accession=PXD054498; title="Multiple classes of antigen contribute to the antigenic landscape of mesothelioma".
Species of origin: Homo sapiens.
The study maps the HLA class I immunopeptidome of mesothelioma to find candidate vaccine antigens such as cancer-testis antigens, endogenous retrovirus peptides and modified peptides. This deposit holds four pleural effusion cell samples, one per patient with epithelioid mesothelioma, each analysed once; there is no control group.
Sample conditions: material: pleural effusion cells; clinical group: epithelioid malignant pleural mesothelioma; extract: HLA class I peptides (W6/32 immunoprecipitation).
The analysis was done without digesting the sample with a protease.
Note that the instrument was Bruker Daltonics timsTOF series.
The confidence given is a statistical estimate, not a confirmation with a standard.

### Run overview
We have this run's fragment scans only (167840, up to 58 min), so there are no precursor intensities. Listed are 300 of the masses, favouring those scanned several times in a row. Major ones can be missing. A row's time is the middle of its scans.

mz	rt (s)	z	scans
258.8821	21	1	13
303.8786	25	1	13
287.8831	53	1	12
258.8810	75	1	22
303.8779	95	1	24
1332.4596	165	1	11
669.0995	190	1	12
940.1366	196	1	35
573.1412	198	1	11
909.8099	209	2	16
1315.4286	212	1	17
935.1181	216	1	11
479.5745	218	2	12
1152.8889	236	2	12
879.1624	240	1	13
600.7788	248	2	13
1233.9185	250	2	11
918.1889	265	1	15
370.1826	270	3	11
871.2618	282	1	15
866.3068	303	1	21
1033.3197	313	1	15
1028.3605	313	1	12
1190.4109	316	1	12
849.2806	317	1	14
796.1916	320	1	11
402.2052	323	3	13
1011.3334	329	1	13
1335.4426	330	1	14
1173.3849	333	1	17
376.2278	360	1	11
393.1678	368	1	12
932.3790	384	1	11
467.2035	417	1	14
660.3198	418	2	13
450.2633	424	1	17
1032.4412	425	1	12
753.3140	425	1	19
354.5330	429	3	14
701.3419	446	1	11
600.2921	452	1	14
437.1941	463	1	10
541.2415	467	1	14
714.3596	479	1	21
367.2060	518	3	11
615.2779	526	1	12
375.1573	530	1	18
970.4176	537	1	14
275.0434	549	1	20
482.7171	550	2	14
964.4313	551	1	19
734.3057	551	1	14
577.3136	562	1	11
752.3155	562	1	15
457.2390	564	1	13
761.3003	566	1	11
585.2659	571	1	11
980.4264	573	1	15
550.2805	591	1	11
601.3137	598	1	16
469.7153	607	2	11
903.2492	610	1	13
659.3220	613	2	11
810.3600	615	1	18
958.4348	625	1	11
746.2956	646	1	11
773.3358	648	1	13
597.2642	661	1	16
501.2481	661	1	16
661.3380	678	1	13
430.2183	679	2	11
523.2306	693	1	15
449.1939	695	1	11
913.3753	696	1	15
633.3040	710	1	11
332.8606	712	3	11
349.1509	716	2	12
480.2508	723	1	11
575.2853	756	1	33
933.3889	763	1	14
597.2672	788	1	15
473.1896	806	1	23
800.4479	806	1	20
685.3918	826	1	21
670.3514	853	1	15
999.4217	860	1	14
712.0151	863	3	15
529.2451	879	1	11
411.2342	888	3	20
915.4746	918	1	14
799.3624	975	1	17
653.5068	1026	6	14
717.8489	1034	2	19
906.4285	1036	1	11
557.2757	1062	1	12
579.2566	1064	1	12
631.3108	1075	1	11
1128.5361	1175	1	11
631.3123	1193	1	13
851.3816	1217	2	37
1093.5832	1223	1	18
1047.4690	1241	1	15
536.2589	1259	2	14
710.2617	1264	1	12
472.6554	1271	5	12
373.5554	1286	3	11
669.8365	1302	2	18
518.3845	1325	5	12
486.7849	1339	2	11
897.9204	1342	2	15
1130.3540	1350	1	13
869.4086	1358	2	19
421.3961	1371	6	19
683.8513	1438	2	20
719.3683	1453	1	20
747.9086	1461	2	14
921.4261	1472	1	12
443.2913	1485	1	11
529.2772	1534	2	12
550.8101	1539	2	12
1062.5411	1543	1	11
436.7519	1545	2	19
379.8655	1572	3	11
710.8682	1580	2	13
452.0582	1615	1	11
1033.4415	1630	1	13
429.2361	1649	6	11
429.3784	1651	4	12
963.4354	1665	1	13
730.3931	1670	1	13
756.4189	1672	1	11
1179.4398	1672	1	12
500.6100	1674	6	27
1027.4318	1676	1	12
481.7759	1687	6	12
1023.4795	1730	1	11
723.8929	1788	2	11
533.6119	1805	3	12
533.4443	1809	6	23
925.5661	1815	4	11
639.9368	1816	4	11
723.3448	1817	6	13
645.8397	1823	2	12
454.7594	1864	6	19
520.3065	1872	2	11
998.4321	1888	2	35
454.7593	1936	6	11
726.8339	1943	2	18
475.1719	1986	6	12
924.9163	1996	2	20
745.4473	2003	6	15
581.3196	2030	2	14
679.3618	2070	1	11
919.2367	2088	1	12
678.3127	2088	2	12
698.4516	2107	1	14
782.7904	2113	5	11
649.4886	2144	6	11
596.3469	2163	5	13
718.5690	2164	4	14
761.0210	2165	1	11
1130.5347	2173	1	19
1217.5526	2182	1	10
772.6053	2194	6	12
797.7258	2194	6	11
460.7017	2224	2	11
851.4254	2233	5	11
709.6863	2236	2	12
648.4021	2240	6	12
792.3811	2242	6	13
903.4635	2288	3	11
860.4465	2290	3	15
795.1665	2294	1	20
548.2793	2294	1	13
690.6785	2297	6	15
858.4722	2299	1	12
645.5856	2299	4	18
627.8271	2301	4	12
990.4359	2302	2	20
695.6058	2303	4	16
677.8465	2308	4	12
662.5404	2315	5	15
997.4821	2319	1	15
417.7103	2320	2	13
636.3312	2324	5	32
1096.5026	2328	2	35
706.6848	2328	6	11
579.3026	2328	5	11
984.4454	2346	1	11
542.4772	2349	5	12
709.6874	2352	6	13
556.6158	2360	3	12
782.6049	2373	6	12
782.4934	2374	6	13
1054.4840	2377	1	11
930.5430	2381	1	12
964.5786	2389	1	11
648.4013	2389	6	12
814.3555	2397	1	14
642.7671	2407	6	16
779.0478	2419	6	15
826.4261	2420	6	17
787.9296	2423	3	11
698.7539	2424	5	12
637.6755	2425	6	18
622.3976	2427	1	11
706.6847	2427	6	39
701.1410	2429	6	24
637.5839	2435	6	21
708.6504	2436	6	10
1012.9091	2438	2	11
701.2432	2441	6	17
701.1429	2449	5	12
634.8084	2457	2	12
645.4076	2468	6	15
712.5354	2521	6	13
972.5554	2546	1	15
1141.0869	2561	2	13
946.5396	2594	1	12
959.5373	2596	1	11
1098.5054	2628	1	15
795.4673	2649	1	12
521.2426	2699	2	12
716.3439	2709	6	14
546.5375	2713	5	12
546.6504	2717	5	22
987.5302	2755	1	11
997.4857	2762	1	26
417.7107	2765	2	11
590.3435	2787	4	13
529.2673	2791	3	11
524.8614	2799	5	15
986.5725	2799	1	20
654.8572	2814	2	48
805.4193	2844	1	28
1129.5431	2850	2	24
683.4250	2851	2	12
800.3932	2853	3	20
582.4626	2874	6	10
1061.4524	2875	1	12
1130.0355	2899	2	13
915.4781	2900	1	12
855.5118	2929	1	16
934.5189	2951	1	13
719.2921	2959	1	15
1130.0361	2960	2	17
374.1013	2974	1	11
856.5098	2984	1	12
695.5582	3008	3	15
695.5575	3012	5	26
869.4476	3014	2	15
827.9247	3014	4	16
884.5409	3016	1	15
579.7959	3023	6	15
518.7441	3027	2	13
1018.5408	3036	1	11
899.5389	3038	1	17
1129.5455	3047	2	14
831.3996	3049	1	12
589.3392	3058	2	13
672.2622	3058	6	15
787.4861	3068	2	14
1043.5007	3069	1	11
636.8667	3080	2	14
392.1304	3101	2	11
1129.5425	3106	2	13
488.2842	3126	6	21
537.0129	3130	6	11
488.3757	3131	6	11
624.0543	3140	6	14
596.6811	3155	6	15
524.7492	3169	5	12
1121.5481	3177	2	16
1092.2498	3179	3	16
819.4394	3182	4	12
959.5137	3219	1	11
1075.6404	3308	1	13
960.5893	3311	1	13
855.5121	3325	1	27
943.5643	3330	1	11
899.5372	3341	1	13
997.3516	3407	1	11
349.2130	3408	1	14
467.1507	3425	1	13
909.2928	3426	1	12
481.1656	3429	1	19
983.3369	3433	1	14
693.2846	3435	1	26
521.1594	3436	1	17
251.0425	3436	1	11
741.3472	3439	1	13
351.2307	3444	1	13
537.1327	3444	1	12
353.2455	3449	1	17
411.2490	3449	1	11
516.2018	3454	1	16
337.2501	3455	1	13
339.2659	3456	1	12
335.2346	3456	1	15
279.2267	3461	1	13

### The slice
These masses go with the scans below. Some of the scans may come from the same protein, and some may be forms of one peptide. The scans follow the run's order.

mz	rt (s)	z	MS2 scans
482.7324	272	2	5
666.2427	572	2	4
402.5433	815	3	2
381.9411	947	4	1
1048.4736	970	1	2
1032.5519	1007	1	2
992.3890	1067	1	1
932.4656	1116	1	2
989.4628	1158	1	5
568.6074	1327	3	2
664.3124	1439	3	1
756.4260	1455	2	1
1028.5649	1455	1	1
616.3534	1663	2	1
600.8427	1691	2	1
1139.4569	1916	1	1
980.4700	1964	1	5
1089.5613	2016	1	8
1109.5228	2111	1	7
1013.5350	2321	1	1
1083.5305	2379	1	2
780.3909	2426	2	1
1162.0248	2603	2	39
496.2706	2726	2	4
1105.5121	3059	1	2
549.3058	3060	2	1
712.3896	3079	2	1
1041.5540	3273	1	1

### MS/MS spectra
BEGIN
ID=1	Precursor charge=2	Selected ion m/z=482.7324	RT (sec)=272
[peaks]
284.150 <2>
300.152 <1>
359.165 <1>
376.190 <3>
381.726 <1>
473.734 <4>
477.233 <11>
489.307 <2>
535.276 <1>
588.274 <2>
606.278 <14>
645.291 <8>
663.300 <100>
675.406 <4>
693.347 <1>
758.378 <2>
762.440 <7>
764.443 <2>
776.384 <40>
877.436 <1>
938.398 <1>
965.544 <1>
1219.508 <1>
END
First choice: STIDATGNSV (95%)
Protein: General vesicular transport factor p115 (USO1, O60763)
Assignments:
359.165  y4-NH3
376.190  y4
473.734  precursor-H2O 2+
477.233  y5
645.291  y7-H2O
663.300  y7
758.378  y8-H2O
776.384  y8
877.436  y9

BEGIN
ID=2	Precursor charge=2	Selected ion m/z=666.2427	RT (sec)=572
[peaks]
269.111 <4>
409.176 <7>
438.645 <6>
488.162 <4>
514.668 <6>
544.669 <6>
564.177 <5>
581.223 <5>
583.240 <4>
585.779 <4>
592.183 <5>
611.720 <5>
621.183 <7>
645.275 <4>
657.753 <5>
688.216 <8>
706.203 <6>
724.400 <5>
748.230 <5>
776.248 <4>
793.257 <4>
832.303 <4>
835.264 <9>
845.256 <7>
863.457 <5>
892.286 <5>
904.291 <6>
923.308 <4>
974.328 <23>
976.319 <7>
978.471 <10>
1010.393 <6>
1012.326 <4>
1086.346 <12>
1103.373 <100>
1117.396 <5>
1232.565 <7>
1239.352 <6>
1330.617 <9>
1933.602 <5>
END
First choice: not identified

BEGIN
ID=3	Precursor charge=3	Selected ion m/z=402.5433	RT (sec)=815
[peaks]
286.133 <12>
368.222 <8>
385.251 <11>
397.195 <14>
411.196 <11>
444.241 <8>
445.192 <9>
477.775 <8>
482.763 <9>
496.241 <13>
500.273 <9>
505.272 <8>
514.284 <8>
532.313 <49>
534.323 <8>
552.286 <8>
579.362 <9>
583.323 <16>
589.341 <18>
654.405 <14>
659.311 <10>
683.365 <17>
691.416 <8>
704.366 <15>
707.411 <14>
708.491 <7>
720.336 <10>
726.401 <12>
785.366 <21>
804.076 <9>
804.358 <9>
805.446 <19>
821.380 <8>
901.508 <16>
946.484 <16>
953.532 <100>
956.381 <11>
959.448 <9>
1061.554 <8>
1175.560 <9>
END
First choice: DHARHGFLPR (99%)
Protein: Myelin basic protein (MBP, P02686)
Assignments:
368.222  y3-NH3
385.251  y3
411.196  b7 2+
532.313  y4
589.341  y5
726.401  y6
804.358  b7-NH3
821.380  b7
953.532  y8

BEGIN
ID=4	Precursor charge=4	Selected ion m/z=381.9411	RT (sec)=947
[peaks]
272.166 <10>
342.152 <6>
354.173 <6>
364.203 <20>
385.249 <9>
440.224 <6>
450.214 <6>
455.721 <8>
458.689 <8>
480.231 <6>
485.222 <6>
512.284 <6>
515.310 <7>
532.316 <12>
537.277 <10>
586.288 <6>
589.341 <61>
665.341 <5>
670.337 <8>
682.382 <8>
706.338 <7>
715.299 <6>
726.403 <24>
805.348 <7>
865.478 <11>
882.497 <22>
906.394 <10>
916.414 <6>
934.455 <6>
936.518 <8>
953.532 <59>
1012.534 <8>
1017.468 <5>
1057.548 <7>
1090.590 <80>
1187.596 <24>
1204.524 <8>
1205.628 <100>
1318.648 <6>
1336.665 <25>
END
Compared with scan 3, this peptide measures about 319.13 Da heavier. The peaks in common include scan 3's y3, y4, y5, y6 and y8.
First choice: STMDHARHGFLPR (99%)
Protein: Myelin basic protein (MBP, P02686)
Assignments:
272.166  y2
342.152  int(HGF)
364.203  y9 3+
385.249  y3
480.231  int(DHAR)
515.310  y4-NH3
532.316  y4
537.277  y9-NH3 2+
589.341  y5
726.403  y6
865.478  y7-NH3
882.497  y7
936.518  y8-NH3
953.532  y8
1090.590  y9
1187.596  y10-H2O
1205.628  y10
1318.648  y11-H2O
1336.665  y11

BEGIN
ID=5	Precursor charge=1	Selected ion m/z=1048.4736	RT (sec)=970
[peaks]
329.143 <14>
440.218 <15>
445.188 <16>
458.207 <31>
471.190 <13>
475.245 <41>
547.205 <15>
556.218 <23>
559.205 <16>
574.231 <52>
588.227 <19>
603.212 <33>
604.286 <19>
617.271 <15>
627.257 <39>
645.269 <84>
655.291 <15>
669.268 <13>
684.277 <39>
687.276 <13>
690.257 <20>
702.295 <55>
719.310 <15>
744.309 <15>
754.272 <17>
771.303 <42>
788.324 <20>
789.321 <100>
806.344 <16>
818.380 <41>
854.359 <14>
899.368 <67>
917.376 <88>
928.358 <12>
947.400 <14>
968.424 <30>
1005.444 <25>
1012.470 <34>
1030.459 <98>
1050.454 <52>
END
First choice: TEVDEAGSQL (99%)
Protein: Antigen peptide transporter 1 (TAP1, Q03518)
Assignments:
445.188  b4
475.245  y5
556.218  b5-H2O
574.231  b5
604.286  y6
617.271  a6
627.257  b6-H2O
645.269  b6
684.277  b7-H2O
702.295  b7
719.310  y7
771.303  b8-H2O
789.321  b8
818.380  y8
899.368  b9-H2O
917.376  b9
1030.459  precursor-H2O

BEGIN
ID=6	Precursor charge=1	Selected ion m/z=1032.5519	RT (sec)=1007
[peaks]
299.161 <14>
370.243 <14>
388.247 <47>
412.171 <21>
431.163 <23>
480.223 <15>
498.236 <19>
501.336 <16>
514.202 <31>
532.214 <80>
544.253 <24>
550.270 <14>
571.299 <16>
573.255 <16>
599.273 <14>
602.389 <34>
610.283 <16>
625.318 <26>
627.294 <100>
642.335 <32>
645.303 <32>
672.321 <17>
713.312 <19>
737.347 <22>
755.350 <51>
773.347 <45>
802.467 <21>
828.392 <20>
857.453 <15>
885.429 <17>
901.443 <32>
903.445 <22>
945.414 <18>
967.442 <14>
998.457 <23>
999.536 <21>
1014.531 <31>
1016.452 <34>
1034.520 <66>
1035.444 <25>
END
First choice: TEAETIQKL (99%)
Protein: General vesicular transport factor p115 (USO1, O60763)
Assignments:
370.243  y3-H2O
388.247  y3
431.163  b4
501.336  y4
514.202  b5-H2O
532.214  b5
602.389  y5
627.294  b6-H2O
645.303  b6
755.350  b7-H2O
773.347  b7
802.467  y7
901.443  b8
1014.531  precursor-H2O

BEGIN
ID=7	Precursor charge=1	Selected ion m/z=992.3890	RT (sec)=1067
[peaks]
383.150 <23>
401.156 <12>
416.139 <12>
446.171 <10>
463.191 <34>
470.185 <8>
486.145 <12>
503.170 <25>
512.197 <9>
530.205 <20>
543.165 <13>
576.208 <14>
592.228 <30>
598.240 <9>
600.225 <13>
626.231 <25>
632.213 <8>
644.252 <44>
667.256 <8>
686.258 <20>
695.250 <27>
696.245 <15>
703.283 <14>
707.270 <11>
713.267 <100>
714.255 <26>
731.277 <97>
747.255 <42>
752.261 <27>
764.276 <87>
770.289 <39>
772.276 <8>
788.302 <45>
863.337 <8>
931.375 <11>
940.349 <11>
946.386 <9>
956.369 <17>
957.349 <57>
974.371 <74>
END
First choice: EVGDENSGW (99%)
Protein: General vesicular transport factor p115 (USO1, O60763)
Assignments:
383.150  b4-H2O
401.156  b4
416.139  int(GDEN)
446.171  y4-NH3
463.191  y4
512.197  b5-H2O
530.205  b5
592.228  y5
626.231  b6-H2O
644.252  b6
703.283  a7
707.270  y6
713.267  b7-H2O
714.255  b7-NH3
731.277  b7
747.255  y7-NH3
764.276  y7
770.289  b8-H2O
788.302  b8
863.337  y8
974.371  precursor-H2O

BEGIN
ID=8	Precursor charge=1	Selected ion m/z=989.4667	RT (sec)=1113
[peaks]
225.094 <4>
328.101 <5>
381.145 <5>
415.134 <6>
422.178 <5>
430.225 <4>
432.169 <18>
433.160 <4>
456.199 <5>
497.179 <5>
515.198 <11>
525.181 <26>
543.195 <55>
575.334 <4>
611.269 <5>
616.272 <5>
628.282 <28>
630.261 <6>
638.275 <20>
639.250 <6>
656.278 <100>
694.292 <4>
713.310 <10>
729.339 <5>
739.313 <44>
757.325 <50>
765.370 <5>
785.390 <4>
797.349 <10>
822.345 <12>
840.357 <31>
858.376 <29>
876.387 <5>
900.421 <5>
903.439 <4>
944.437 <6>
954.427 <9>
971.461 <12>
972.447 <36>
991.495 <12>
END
First choice: SHCSQLTTL (99%)
Protein: Melanoma antigen preferentially expressed in tumors (PRAME, P78395)
Assignments:
225.094  b2
328.101  b3
415.134  b4
430.225  int(SQLT)
515.198  a5
525.181  b5-H2O
543.195  b5
575.334  y5
628.282  a6
638.275  b6-H2O
639.250  b6-NH3
656.278  b6
739.313  b7-H2O
757.325  b7
765.370  y7
840.357  b8-H2O
858.376  b8
971.461  precursor-H2O
972.447  precursor-NH3

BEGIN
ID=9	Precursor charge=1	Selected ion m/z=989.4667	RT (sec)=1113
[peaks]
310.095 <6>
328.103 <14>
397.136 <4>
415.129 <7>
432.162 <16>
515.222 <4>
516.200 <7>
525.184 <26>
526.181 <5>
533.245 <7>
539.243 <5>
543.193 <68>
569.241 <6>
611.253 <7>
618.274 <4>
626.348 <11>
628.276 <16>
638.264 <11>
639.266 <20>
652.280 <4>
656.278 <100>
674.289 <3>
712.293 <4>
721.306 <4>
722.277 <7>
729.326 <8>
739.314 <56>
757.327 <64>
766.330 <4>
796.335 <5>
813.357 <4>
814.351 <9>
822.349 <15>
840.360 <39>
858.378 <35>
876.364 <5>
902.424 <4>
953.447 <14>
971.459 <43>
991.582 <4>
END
Same precursor as scan 8 and at about the same time. Recurring here: scan 8's b3, b4, b5, b6, b7 and b8.
First choice: SHCSQLTTL (99%)
Protein: Melanoma antigen preferentially expressed in tumors (PRAME, P78395)
Assignments:
328.103  b3
397.136  b4-H2O
415.129  b4
525.184  b5-H2O
526.181  b5-NH3
543.193  b5
628.276  a6
638.264  b6-H2O
639.266  b6-NH3
656.278  b6
729.326  a7
739.314  b7-H2O
757.327  b7
840.360  b8-H2O
858.378  b8
902.424  y8
971.459  precursor-H2O

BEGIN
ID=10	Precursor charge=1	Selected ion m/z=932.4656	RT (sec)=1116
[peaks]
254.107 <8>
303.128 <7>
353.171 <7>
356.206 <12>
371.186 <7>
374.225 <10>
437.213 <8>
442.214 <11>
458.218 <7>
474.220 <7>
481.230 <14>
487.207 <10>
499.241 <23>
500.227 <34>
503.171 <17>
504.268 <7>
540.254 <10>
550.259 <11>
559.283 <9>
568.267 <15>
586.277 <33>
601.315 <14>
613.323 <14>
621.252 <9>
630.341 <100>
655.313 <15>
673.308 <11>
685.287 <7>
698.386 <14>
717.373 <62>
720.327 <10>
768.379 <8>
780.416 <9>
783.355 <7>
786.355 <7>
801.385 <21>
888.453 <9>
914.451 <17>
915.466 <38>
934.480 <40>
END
First choice: SQSPSVSQL (99%)
Protein: Melanoma antigen preferentially expressed in tumors (PRAME, P78395)
Assignments:
303.128  b3
371.186  int(SPSV)
487.207  b5
499.241  int(PSVSQ)
568.267  b6-H2O
586.277  b6
613.323  y6-NH3
630.341  y6
673.308  b7
717.373  y7
783.355  b8-H2O
914.451  precursor-H2O

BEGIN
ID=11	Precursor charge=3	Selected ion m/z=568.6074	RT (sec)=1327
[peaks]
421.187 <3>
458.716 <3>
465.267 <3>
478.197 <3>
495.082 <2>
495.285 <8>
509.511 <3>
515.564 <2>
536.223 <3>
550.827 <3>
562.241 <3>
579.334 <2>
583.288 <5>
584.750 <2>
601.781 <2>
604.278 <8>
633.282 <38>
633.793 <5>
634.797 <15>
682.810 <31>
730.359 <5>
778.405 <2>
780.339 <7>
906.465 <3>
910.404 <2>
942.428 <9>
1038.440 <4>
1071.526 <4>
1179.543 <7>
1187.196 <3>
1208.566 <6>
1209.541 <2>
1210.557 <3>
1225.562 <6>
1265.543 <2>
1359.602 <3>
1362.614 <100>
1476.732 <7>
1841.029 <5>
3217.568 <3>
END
First choice: EVIPPMKEFPDQHH (99%)
Protein: NADH dehydrogenase [ubiquinone] 1 beta subcomplex subunit 6 (NDUFB6, O95139)
Assignments:
421.187  y3
478.197  int(PDQH)
536.223  y4
583.288  int(PPMKE)
584.750  y9 2+
633.282  y5
633.793  b11-NH3 2+
730.359  int(PPMKEF)
778.405  b7-NH3
780.339  y6
906.465  b8-H2O
1071.526  b9
1265.543  y10
1362.614  y11

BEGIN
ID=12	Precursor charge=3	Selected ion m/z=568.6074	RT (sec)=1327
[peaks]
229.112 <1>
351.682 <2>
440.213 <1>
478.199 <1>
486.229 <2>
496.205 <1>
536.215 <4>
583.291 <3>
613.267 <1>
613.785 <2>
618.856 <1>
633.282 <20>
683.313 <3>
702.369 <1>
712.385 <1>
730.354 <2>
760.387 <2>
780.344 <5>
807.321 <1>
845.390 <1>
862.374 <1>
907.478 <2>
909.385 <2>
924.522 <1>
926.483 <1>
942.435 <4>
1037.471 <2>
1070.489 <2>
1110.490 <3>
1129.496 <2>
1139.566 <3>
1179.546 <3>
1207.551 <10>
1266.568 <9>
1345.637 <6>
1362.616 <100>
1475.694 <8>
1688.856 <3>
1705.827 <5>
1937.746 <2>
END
The same precursor as scan 11 and at about the same time. The peaks in common include that scan's y4, y5, y6 and y11.
First choice: EVIPPMKEFPDQHH (99%)
Protein: NADH dehydrogenase [ubiquinone] 1 beta subcomplex subunit 6 (NDUFB6, O95139)
Assignments:
229.112  b2
478.199  int(PDQH)
486.229  int(PMKE)
536.215  y4
583.291  int(PPMKE)
633.282  y5
730.354  int(PPMKEF)
780.344  y6
907.478  b8-NH3
909.385  y7
1037.471  y8
1266.568  b11-NH3
1345.637  y11-NH3
1362.616  y11
1475.694  y12

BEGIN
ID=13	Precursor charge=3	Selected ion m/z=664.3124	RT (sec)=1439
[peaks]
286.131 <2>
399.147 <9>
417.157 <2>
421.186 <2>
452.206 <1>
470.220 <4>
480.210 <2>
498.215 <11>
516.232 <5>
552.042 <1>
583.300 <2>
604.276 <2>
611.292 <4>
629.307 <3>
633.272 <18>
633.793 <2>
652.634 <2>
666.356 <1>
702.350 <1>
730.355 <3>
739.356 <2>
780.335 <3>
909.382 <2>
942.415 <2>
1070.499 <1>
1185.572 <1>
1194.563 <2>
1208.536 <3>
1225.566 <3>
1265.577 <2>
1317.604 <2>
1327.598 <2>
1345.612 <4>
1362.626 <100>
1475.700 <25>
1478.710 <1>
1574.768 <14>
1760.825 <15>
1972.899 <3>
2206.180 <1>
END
Compared with scan 11, this peptide measures about 287.12 Da heavier. Recurring here: scan 11's y3, y5, y6 and y11.
First choice: ETGEVIPPMKEFPDQHH (99%)
Protein: NADH dehydrogenase [ubiquinone] 1 beta subcomplex subunit 6 (NDUFB6, O95139)
Assignments:
399.147  b4-H2O
417.157  b4
421.186  y3
498.215  b5-H2O
516.232  b5
611.292  b6-H2O
629.307  b6
633.272  y5
730.355  int(PPMKEF)
780.335  y6
909.382  y7
1194.563  b11-NH3
1265.577  y10
1345.612  y11-NH3
1362.626  y11
1475.700  y12
1574.768  y13
1760.825  y15

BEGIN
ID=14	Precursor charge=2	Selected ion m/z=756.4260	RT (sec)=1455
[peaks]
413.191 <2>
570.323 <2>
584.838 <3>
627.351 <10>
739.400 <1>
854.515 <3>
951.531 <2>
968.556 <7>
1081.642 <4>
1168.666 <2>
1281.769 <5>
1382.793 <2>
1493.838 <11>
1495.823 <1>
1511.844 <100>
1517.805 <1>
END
First choice: ETISLNVKGPGLQR (99%)
Protein: Dynamin-like GTPase OPA1, mitochondrial (OPA1, O60313)
Assignments:
413.191  b4-H2O
570.323  y5
584.838  y11 2+
627.351  y6
739.400  b7-H2O
854.515  y8
951.531  y9-NH3
968.556  y9
1081.642  y10
1168.666  y11
1281.769  y12
1382.793  y13
1511.844  precursor

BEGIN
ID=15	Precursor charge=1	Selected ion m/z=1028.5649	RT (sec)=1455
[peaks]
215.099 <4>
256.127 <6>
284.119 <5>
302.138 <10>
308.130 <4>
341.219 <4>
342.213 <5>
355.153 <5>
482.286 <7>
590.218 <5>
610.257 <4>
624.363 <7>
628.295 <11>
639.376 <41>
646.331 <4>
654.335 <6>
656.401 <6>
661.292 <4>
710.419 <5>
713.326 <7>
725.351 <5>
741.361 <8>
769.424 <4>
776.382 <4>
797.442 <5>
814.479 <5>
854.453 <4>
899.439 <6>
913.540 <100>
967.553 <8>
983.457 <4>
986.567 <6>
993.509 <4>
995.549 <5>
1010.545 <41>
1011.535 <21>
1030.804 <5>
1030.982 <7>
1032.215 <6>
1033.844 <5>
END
First choice: DVSAPSAILR (99%)
Protein: Ankyrin repeat domain-containing protein 40 (ANKRD40, Q6AI12)
Assignments:
215.099  b2
256.127  int(SAP)
302.138  b3
482.286  int(PSAIL)
610.257  b7-H2O
628.295  b7
639.376  y6-NH3
656.401  y6
710.419  y7-NH3
741.361  b8
797.442  y8-NH3
814.479  y8
854.453  b9
913.540  y9
1010.545  precursor-H2O
1011.535  precursor-NH3

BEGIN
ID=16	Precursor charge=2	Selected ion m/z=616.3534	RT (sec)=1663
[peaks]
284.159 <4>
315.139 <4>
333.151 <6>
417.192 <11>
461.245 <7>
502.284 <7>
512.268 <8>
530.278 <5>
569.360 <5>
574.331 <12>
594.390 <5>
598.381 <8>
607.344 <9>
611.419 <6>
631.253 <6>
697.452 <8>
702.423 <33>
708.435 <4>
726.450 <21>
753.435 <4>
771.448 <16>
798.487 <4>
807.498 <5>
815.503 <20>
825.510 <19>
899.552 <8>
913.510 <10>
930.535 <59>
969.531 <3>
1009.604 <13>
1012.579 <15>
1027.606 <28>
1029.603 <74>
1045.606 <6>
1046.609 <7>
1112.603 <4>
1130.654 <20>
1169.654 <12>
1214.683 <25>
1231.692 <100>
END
First choice: TTVDIKLKQW (99%)
Protein: Dynamin-like GTPase OPA1, mitochondrial (OPA1, O60313)
Assignments:
284.159  b3-H2O
315.139  y2-H2O
333.151  y2
417.192  b4
461.245  y3
502.284  a5
512.268  b5-H2O
530.278  b5
574.331  y4
607.344  precursor-H2O 2+
702.423  y5
753.435  b7-H2O
771.448  b7
798.487  y6-NH3
815.503  y6
899.552  b8
913.510  y7-NH3
930.535  y7
1009.604  b9-H2O
1012.579  y8-NH3
1027.606  b9
1029.603  y8
1130.654  y9
1231.692  precursor

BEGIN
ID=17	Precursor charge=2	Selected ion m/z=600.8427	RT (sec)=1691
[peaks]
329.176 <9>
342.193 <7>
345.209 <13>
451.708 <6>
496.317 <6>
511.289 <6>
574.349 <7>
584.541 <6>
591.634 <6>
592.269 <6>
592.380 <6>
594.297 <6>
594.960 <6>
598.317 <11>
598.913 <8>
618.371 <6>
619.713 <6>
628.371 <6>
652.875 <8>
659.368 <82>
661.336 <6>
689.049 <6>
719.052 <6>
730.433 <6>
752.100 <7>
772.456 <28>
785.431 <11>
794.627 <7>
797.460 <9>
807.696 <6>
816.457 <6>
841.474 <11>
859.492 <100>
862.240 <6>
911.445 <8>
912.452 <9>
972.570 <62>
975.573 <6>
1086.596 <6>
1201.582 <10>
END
First choice: EVISLSQVTPK (99%)
Protein: Dynamin-like GTPase OPA1, mitochondrial (OPA1, O60313)
Assignments:
329.176  int(LSQ)
342.193  b3
345.209  y3
659.368  y6
772.456  y7
841.474  y8-H2O
859.492  y8
972.570  y9

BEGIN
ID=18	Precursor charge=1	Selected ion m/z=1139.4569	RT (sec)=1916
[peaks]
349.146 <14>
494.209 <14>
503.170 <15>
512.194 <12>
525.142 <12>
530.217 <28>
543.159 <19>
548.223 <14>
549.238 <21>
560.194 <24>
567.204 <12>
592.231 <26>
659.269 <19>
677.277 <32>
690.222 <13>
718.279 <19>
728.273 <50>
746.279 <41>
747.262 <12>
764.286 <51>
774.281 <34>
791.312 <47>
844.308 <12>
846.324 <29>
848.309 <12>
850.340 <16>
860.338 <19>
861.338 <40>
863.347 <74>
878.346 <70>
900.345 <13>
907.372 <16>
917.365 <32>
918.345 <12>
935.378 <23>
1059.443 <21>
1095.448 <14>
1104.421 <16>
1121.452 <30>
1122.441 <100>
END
Against scan 7, this peptide measures about 147.07 Da heavier. The peaks in common include that scan's y5, y7 and y8. Moved by the same mass: that scan's b4 to 548.223 (b5 here), b5 to 677.277 (b6 here), b6 to 791.312 (b7 here), b7 to 878.346 (b8 here), b8 to 935.378 (b9 here).
First choice: FEVGDENSGW (99%)
Protein: General vesicular transport factor p115 (USO1, O60763)
Assignments:
349.146  y3
530.217  b5-H2O
548.223  b5
592.231  y5
659.269  b6-H2O
677.277  b6
690.222  y6-NH3
746.279  y7-H2O
747.262  y7-NH3
764.286  y7
774.281  b7-NH3
791.312  b7
846.324  y8-NH3
850.340  a8
860.338  b8-H2O
861.338  b8-NH3
863.347  y8
878.346  b8
907.372  a9
917.365  b9-H2O
918.345  b9-NH3
935.378  b9
1121.452  precursor-H2O
1122.441  precursor-NH3

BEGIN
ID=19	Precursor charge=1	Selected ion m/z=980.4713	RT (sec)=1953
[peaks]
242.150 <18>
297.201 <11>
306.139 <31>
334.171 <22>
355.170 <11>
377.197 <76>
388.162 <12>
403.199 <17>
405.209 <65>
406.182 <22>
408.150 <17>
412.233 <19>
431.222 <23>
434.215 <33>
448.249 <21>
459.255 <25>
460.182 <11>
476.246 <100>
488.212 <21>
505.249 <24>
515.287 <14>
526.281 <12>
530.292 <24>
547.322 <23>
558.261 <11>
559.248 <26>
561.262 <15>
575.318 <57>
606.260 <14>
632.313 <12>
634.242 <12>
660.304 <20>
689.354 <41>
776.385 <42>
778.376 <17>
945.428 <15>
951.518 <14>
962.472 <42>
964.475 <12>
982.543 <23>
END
First choice: AVAYAVNSW (99%)
Protein: Antigen peptide transporter 1 (TAP1, Q03518)
Assignments:
242.150  b3
306.139  int(AYA)
334.171  int(VAY)
388.162  y3-H2O
405.209  b4
406.182  y3
448.249  a5
476.246  b5
488.212  y4-NH3
505.249  y4
547.322  a6
558.261  y5-H2O
559.248  y5-NH3
575.318  b6
689.354  b7
776.385  b8
962.472  precursor-H2O

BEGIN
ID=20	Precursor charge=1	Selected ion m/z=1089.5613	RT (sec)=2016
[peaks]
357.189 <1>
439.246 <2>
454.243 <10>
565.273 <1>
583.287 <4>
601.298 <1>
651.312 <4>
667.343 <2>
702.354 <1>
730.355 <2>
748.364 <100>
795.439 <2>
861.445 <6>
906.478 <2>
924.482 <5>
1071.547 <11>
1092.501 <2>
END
First choice: EVIPPMKEF (99%)
Protein: NADH dehydrogenase [ubiquinone] 1 beta subcomplex subunit 6 (NDUFB6, O95139)
Assignments:
357.189  int(PMK)
439.246  b4
454.243  int(PPMK)
583.287  int(PPMKE)
651.312  y5
667.343  b6
730.355  y6-H2O
748.364  y6
795.439  b7
861.445  y7
906.478  b8-H2O
924.482  b8
1071.547  precursor-H2O

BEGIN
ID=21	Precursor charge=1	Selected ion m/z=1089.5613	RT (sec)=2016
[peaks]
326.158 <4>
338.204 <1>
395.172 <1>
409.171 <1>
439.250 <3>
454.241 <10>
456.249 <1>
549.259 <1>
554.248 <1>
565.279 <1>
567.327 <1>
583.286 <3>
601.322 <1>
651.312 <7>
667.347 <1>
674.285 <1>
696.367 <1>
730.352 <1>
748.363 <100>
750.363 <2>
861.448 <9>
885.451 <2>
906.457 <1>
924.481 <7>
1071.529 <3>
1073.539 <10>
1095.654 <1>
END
Same precursor as scan 20 and at about the same time. The peaks in common include that scan's b4, b6, b8, y5, y6 and y7.
First choice: EVIPPMKEF (99%)
Protein: NADH dehydrogenase [ubiquinone] 1 beta subcomplex subunit 6 (NDUFB6, O95139)
Assignments:
439.250  b4
454.241  int(PPMK)
583.286  int(PPMKE)
651.312  y5
667.347  b6
730.352  y6-H2O
748.363  y6
861.448  y7
906.457  b8-H2O
924.481  b8
1071.529  precursor-H2O

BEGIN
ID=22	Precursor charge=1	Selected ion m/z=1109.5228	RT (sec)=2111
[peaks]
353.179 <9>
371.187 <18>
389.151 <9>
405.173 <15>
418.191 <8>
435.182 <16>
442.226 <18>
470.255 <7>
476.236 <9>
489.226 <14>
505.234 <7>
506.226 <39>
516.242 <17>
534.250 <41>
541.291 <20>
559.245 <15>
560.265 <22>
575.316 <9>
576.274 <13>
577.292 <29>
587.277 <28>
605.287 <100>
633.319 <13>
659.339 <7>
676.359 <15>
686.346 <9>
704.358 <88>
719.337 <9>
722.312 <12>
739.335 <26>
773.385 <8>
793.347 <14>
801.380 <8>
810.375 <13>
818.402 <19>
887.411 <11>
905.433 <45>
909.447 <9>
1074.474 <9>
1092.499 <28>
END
Compared with scan 19, this peptide measures about 129.05 Da heavier. Shifted by that mass: scan 19's b4 to 534.250 (b5 here), b5 to 605.287 (b6 here), b6 to 704.358 (b7 here), b7 to 818.402 (b8 here), b8 to 905.433 (b9 here).
First choice: EAVAYAVNSW (99%)
Protein: Antigen peptide transporter 1 (TAP1, Q03518)
Assignments:
371.187  b4
505.234  y4
516.242  b5-H2O
534.250  b5
559.245  y5-NH3
576.274  y5
577.292  a6
587.277  b6-H2O
605.287  b6
676.359  a7
686.346  b7-H2O
704.358  b7
722.312  y6-NH3
739.335  y6
793.347  y7-NH3
801.380  b8-NH3
810.375  y7
818.402  b8
887.411  b9-H2O
905.433  b9
909.447  y8
1092.499  precursor-NH3

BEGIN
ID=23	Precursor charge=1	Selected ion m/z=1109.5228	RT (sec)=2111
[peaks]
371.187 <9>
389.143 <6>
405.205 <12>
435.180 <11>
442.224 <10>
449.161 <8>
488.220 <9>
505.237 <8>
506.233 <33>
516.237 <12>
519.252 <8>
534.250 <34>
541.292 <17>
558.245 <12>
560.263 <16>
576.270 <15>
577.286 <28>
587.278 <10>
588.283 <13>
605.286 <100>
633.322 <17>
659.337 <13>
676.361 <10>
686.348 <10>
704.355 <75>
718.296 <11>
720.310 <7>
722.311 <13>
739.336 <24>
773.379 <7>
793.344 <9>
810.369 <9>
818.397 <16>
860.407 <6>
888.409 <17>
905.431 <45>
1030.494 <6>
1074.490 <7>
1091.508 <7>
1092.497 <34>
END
The same precursor as scan 22 and at about the same time. Recurring here: scan 22's b6, b7, b8, b9, y4, y5, y6 and y7.
First choice: EAVAYAVNSW (99%)
Protein: Antigen peptide transporter 1 (TAP1, Q03518)
Assignments:
371.187  b4
405.205  int(AVAY)
505.237  y4
516.237  b5-H2O
534.250  b5
576.270  y5
577.286  a6
587.278  b6-H2O
605.286  b6
676.361  a7
686.348  b7-H2O
704.355  b7
722.311  y6-NH3
739.336  y6
793.344  y7-NH3
810.369  y7
818.397  b8
888.409  b9-NH3
905.431  b9
1091.508  precursor-H2O
1092.497  precursor-NH3

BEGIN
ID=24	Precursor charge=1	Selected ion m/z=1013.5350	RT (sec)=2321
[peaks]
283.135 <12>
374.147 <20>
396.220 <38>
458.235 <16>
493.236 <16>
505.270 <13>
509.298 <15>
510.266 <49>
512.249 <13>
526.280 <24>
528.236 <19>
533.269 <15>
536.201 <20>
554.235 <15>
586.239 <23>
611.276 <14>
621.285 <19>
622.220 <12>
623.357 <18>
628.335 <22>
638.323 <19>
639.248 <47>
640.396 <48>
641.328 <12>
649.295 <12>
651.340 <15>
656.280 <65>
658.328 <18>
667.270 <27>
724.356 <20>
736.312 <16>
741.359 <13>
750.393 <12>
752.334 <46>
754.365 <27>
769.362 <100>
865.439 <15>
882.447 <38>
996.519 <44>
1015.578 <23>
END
First choice: MQNPNAIIL (99%)
Protein: Dynamin-like GTPase OPA1, mitochondrial (OPA1, O60313)
Assignments:
283.135  int(PNA)
374.147  b3
396.220  int(PNAI)
509.298  int(PNAII)
639.248  b6-NH3
640.396  y6
656.280  b6
741.359  a7
752.334  b7-NH3
769.362  b7
882.447  b8
996.519  precursor-NH3

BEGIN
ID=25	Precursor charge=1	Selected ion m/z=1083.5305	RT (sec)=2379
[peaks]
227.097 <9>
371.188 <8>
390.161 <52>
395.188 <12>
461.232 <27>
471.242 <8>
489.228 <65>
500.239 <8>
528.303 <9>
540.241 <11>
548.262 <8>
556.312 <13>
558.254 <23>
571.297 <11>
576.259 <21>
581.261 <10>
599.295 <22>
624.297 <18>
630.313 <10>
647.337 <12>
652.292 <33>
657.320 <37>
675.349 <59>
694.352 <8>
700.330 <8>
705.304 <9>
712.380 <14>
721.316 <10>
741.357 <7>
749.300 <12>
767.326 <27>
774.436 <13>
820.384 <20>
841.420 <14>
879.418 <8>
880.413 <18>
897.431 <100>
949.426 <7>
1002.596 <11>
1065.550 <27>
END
First choice: SVPEYVYNL (90%)
Protein: Plakophilin-2 (PKP2, Q99959)
Assignments:
390.161  int(PEY)
395.188  b4-H2O
489.228  int(VPEY)
540.241  int(YVYN)
558.254  b5-H2O
576.259  b5
647.337  a6
652.292  int(PEYVY)
657.320  b6-H2O
675.349  b6
820.384  b7-H2O
879.418  y7-H2O
880.413  y7-NH3
897.431  y7
1065.550  precursor-H2O

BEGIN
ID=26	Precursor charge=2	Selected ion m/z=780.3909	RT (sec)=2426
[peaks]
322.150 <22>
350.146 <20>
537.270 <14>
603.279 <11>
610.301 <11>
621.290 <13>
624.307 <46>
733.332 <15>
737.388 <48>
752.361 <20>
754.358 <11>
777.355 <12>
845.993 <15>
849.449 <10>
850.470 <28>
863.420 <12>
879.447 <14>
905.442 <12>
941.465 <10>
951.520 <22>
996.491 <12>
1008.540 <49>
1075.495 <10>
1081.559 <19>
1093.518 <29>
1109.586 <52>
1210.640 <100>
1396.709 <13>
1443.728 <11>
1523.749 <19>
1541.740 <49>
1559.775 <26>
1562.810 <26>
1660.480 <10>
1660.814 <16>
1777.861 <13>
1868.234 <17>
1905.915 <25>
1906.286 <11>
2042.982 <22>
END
First choice: YWTTGTIISSQRF (99%)
Protein: Epoxide hydrolase 1 (EPHX1, P07099)
Assignments:
322.150  a2
350.146  b2
537.270  y4
624.307  y5
737.388  y6
850.470  y7
951.520  y8
1008.540  y9
1109.586  y10
1210.640  y11
1396.709  y12
1559.775  precursor

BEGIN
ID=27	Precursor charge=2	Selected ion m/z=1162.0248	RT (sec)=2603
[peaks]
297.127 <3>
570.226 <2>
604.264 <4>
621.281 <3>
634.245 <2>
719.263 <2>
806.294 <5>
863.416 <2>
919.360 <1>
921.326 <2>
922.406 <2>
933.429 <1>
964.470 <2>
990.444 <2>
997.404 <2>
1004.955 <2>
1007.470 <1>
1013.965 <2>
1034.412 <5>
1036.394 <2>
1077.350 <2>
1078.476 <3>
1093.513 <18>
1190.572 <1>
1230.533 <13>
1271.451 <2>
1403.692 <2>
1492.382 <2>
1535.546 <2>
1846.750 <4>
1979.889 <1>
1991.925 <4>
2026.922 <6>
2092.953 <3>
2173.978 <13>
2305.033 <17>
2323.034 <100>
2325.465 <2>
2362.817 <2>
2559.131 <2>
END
First choice: no confident match

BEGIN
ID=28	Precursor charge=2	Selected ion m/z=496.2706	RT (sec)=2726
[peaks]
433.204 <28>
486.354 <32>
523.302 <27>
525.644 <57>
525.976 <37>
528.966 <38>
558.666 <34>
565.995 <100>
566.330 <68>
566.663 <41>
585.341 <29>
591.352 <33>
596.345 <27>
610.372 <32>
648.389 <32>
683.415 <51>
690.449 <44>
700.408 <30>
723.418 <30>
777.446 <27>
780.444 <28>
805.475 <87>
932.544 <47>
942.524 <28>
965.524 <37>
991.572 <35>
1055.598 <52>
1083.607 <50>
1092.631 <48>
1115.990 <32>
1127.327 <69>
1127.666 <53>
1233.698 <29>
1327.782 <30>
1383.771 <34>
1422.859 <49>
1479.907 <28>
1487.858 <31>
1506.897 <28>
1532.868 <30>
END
First choice: no confident match

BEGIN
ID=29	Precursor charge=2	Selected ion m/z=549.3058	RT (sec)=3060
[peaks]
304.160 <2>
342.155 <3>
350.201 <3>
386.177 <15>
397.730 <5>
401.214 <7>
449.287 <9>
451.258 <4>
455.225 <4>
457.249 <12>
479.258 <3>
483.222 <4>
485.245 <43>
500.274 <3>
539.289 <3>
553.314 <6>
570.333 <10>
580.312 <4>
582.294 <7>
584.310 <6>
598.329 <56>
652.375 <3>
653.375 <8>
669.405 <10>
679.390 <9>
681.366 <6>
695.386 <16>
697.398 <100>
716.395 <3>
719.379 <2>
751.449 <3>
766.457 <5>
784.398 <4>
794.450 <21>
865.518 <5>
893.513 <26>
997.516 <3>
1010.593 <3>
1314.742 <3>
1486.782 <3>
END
First choice: FTHVLVPVW (99%)
Protein: NADH dehydrogenase [ubiquinone] 1 beta subcomplex subunit 6 (NDUFB6, O95139)
Assignments:
304.160  y2
386.177  b3
397.730  b7 2+
401.214  y3
449.287  int(HVLV)
451.258  int(THVL)
457.249  a4
485.245  b4
500.274  y4
570.333  a5
580.312  b5-H2O
598.329  b5
669.405  a6
679.390  b6-H2O
697.398  b6
766.457  a7
794.450  b7
865.518  a8
893.513  b8

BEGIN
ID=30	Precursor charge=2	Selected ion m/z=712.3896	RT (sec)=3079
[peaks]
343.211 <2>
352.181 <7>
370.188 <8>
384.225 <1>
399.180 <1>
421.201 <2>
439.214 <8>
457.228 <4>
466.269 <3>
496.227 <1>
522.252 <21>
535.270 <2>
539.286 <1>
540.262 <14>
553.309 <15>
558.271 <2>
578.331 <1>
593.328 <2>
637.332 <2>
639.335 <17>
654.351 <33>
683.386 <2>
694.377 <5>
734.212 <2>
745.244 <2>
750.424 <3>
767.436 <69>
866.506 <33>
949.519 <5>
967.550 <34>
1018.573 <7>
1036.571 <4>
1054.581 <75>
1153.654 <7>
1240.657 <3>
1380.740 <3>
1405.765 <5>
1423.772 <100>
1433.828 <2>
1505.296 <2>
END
First choice: unidentified

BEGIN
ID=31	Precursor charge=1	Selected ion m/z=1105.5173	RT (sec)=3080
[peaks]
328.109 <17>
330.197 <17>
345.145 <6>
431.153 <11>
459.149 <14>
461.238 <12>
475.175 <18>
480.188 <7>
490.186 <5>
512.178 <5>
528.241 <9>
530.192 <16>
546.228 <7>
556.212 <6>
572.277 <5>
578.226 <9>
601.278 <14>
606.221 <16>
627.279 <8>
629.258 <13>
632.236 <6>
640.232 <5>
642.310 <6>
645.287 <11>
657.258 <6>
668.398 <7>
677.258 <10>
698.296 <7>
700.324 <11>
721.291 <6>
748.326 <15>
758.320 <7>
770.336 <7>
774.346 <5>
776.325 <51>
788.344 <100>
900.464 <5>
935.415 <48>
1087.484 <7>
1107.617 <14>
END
First choice: AVFPDDMPTL (90%)
Protein: Histone-lysine N-methyltransferase 2A (KMT2A, Q03164)
Assignments:
328.109  int(PDD)
330.197  y3
459.149  int(PDDM)
461.238  y4
475.175  int(FPDD)
556.212  int(PDDMP)
627.279  b6-H2O
645.287  b6
657.258  int(PDDMPT)
748.326  a7
758.320  b7-H2O
770.336  y7-H2O
776.325  b7
788.344  y7
935.415  y8
1087.484  precursor-H2O

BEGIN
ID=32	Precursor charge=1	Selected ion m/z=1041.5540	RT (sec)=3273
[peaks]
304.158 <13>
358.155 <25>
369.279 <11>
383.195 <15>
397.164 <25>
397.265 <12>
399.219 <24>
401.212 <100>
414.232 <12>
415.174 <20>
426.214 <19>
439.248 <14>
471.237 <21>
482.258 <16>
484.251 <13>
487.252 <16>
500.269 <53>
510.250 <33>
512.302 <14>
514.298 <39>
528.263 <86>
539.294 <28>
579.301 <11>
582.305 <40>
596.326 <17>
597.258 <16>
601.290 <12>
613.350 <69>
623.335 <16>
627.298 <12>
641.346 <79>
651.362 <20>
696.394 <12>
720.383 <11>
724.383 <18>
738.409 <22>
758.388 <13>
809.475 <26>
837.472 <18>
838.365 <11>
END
First choice: IEDLGLPVW (99%)
Protein: Thioredoxin-related transmembrane protein 1 (TMX1, Q9H3N1)
Assignments:
304.158  y2
358.155  b3
399.219  int(DLGL)
401.212  y3
415.174  int(EDLG)
471.237  b4
500.269  a5
510.250  b5-H2O
514.298  y4
528.263  b5
613.350  a6
623.335  b6-H2O
641.346  b6
720.383  b7-H2O
738.409  b7
809.475  a8
837.472  b8

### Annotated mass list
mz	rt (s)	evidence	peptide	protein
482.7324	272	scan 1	STIDATGNSV	USO1
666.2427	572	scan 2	not assigned	-
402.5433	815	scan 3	DHARHGFLPR	MBP
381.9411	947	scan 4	STMDHARHGFLPR	MBP
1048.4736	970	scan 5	TEVDEAGSQL	TAP1
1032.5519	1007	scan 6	TEAETIQKL	USO1
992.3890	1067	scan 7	EVGDENSGW	USO1
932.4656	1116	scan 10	SQSPSVSQL	PRAME
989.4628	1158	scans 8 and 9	SHCSQLTTL	PRAME
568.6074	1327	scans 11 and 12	EVIPPMKEFPDQHH	NDUFB6
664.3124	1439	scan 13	ETGEVIPPMKEFPDQHH	NDUFB6
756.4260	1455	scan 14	ETISLNVKGPGLQR	OPA1
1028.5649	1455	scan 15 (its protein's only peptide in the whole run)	DVSAPSAILR	ANKRD40 (rests on one peptide)
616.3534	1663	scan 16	TTVDIKLKQW	OPA1
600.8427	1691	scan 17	EVISLSQVTPK	OPA1
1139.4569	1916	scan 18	FEVGDENSGW	USO1
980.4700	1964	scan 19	AVAYAVNSW	TAP1
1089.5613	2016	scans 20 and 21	EVIPPMKEF	NDUFB6
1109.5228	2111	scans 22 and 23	EAVAYAVNSW	TAP1
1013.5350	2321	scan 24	MQNPNAIIL	OPA1
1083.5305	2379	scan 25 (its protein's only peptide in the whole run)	SVPEYVYNL	PKP2 (rests on one peptide)
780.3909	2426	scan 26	YWTTGTIISSQRF	EPHX1
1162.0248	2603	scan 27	not assigned	-
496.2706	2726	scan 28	not assigned	-
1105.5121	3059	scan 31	AVFPDDMPTL	KMT2A
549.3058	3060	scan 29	FTHVLVPVW	NDUFB6
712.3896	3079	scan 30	not assigned	-
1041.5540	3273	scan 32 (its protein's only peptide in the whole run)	IEDLGLPVW	TMX1 (rests on one peptide)

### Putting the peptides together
- Scans 1, 6, 7 and 18: 4 peptides of General vesicular transport factor p115 (USO1, O60763). These scans cover residues 18-26, 263-272 and 410-419 of its 962 residues.
- Scans 3 and 4: 2 peptides of Myelin basic protein (MBP, P02686). These scans cover residues 153-165 of its 304 residues.
- Scans 5, 19, 22 and 23: 3 peptides of Antigen peptide transporter 1 (TAP1, Q03518). These scans cover residues 404-413 and 634-643 of its 748 residues.
- Scans 8, 9 and 10: 2 peptides of Melanoma antigen preferentially expressed in tumors (PRAME, P78395). These scans cover residues 343-351 and 403-411 of its 509 residues.
- Scans 11, 12, 13, 20, 21 and 29: 4 peptides of NADH dehydrogenase [ubiquinone] 1 beta subcomplex subunit 6 (NDUFB6, O95139). These scans cover residues 72-80 and 112-128 of its 128 residues.
- Scans 14, 16, 17 and 24: 4 peptides of Dynamin-like GTPase OPA1, mitochondrial (OPA1, O60313). These scans cover residues 380-393, 426-434, 604-614 and 651-660 of its 960 residues.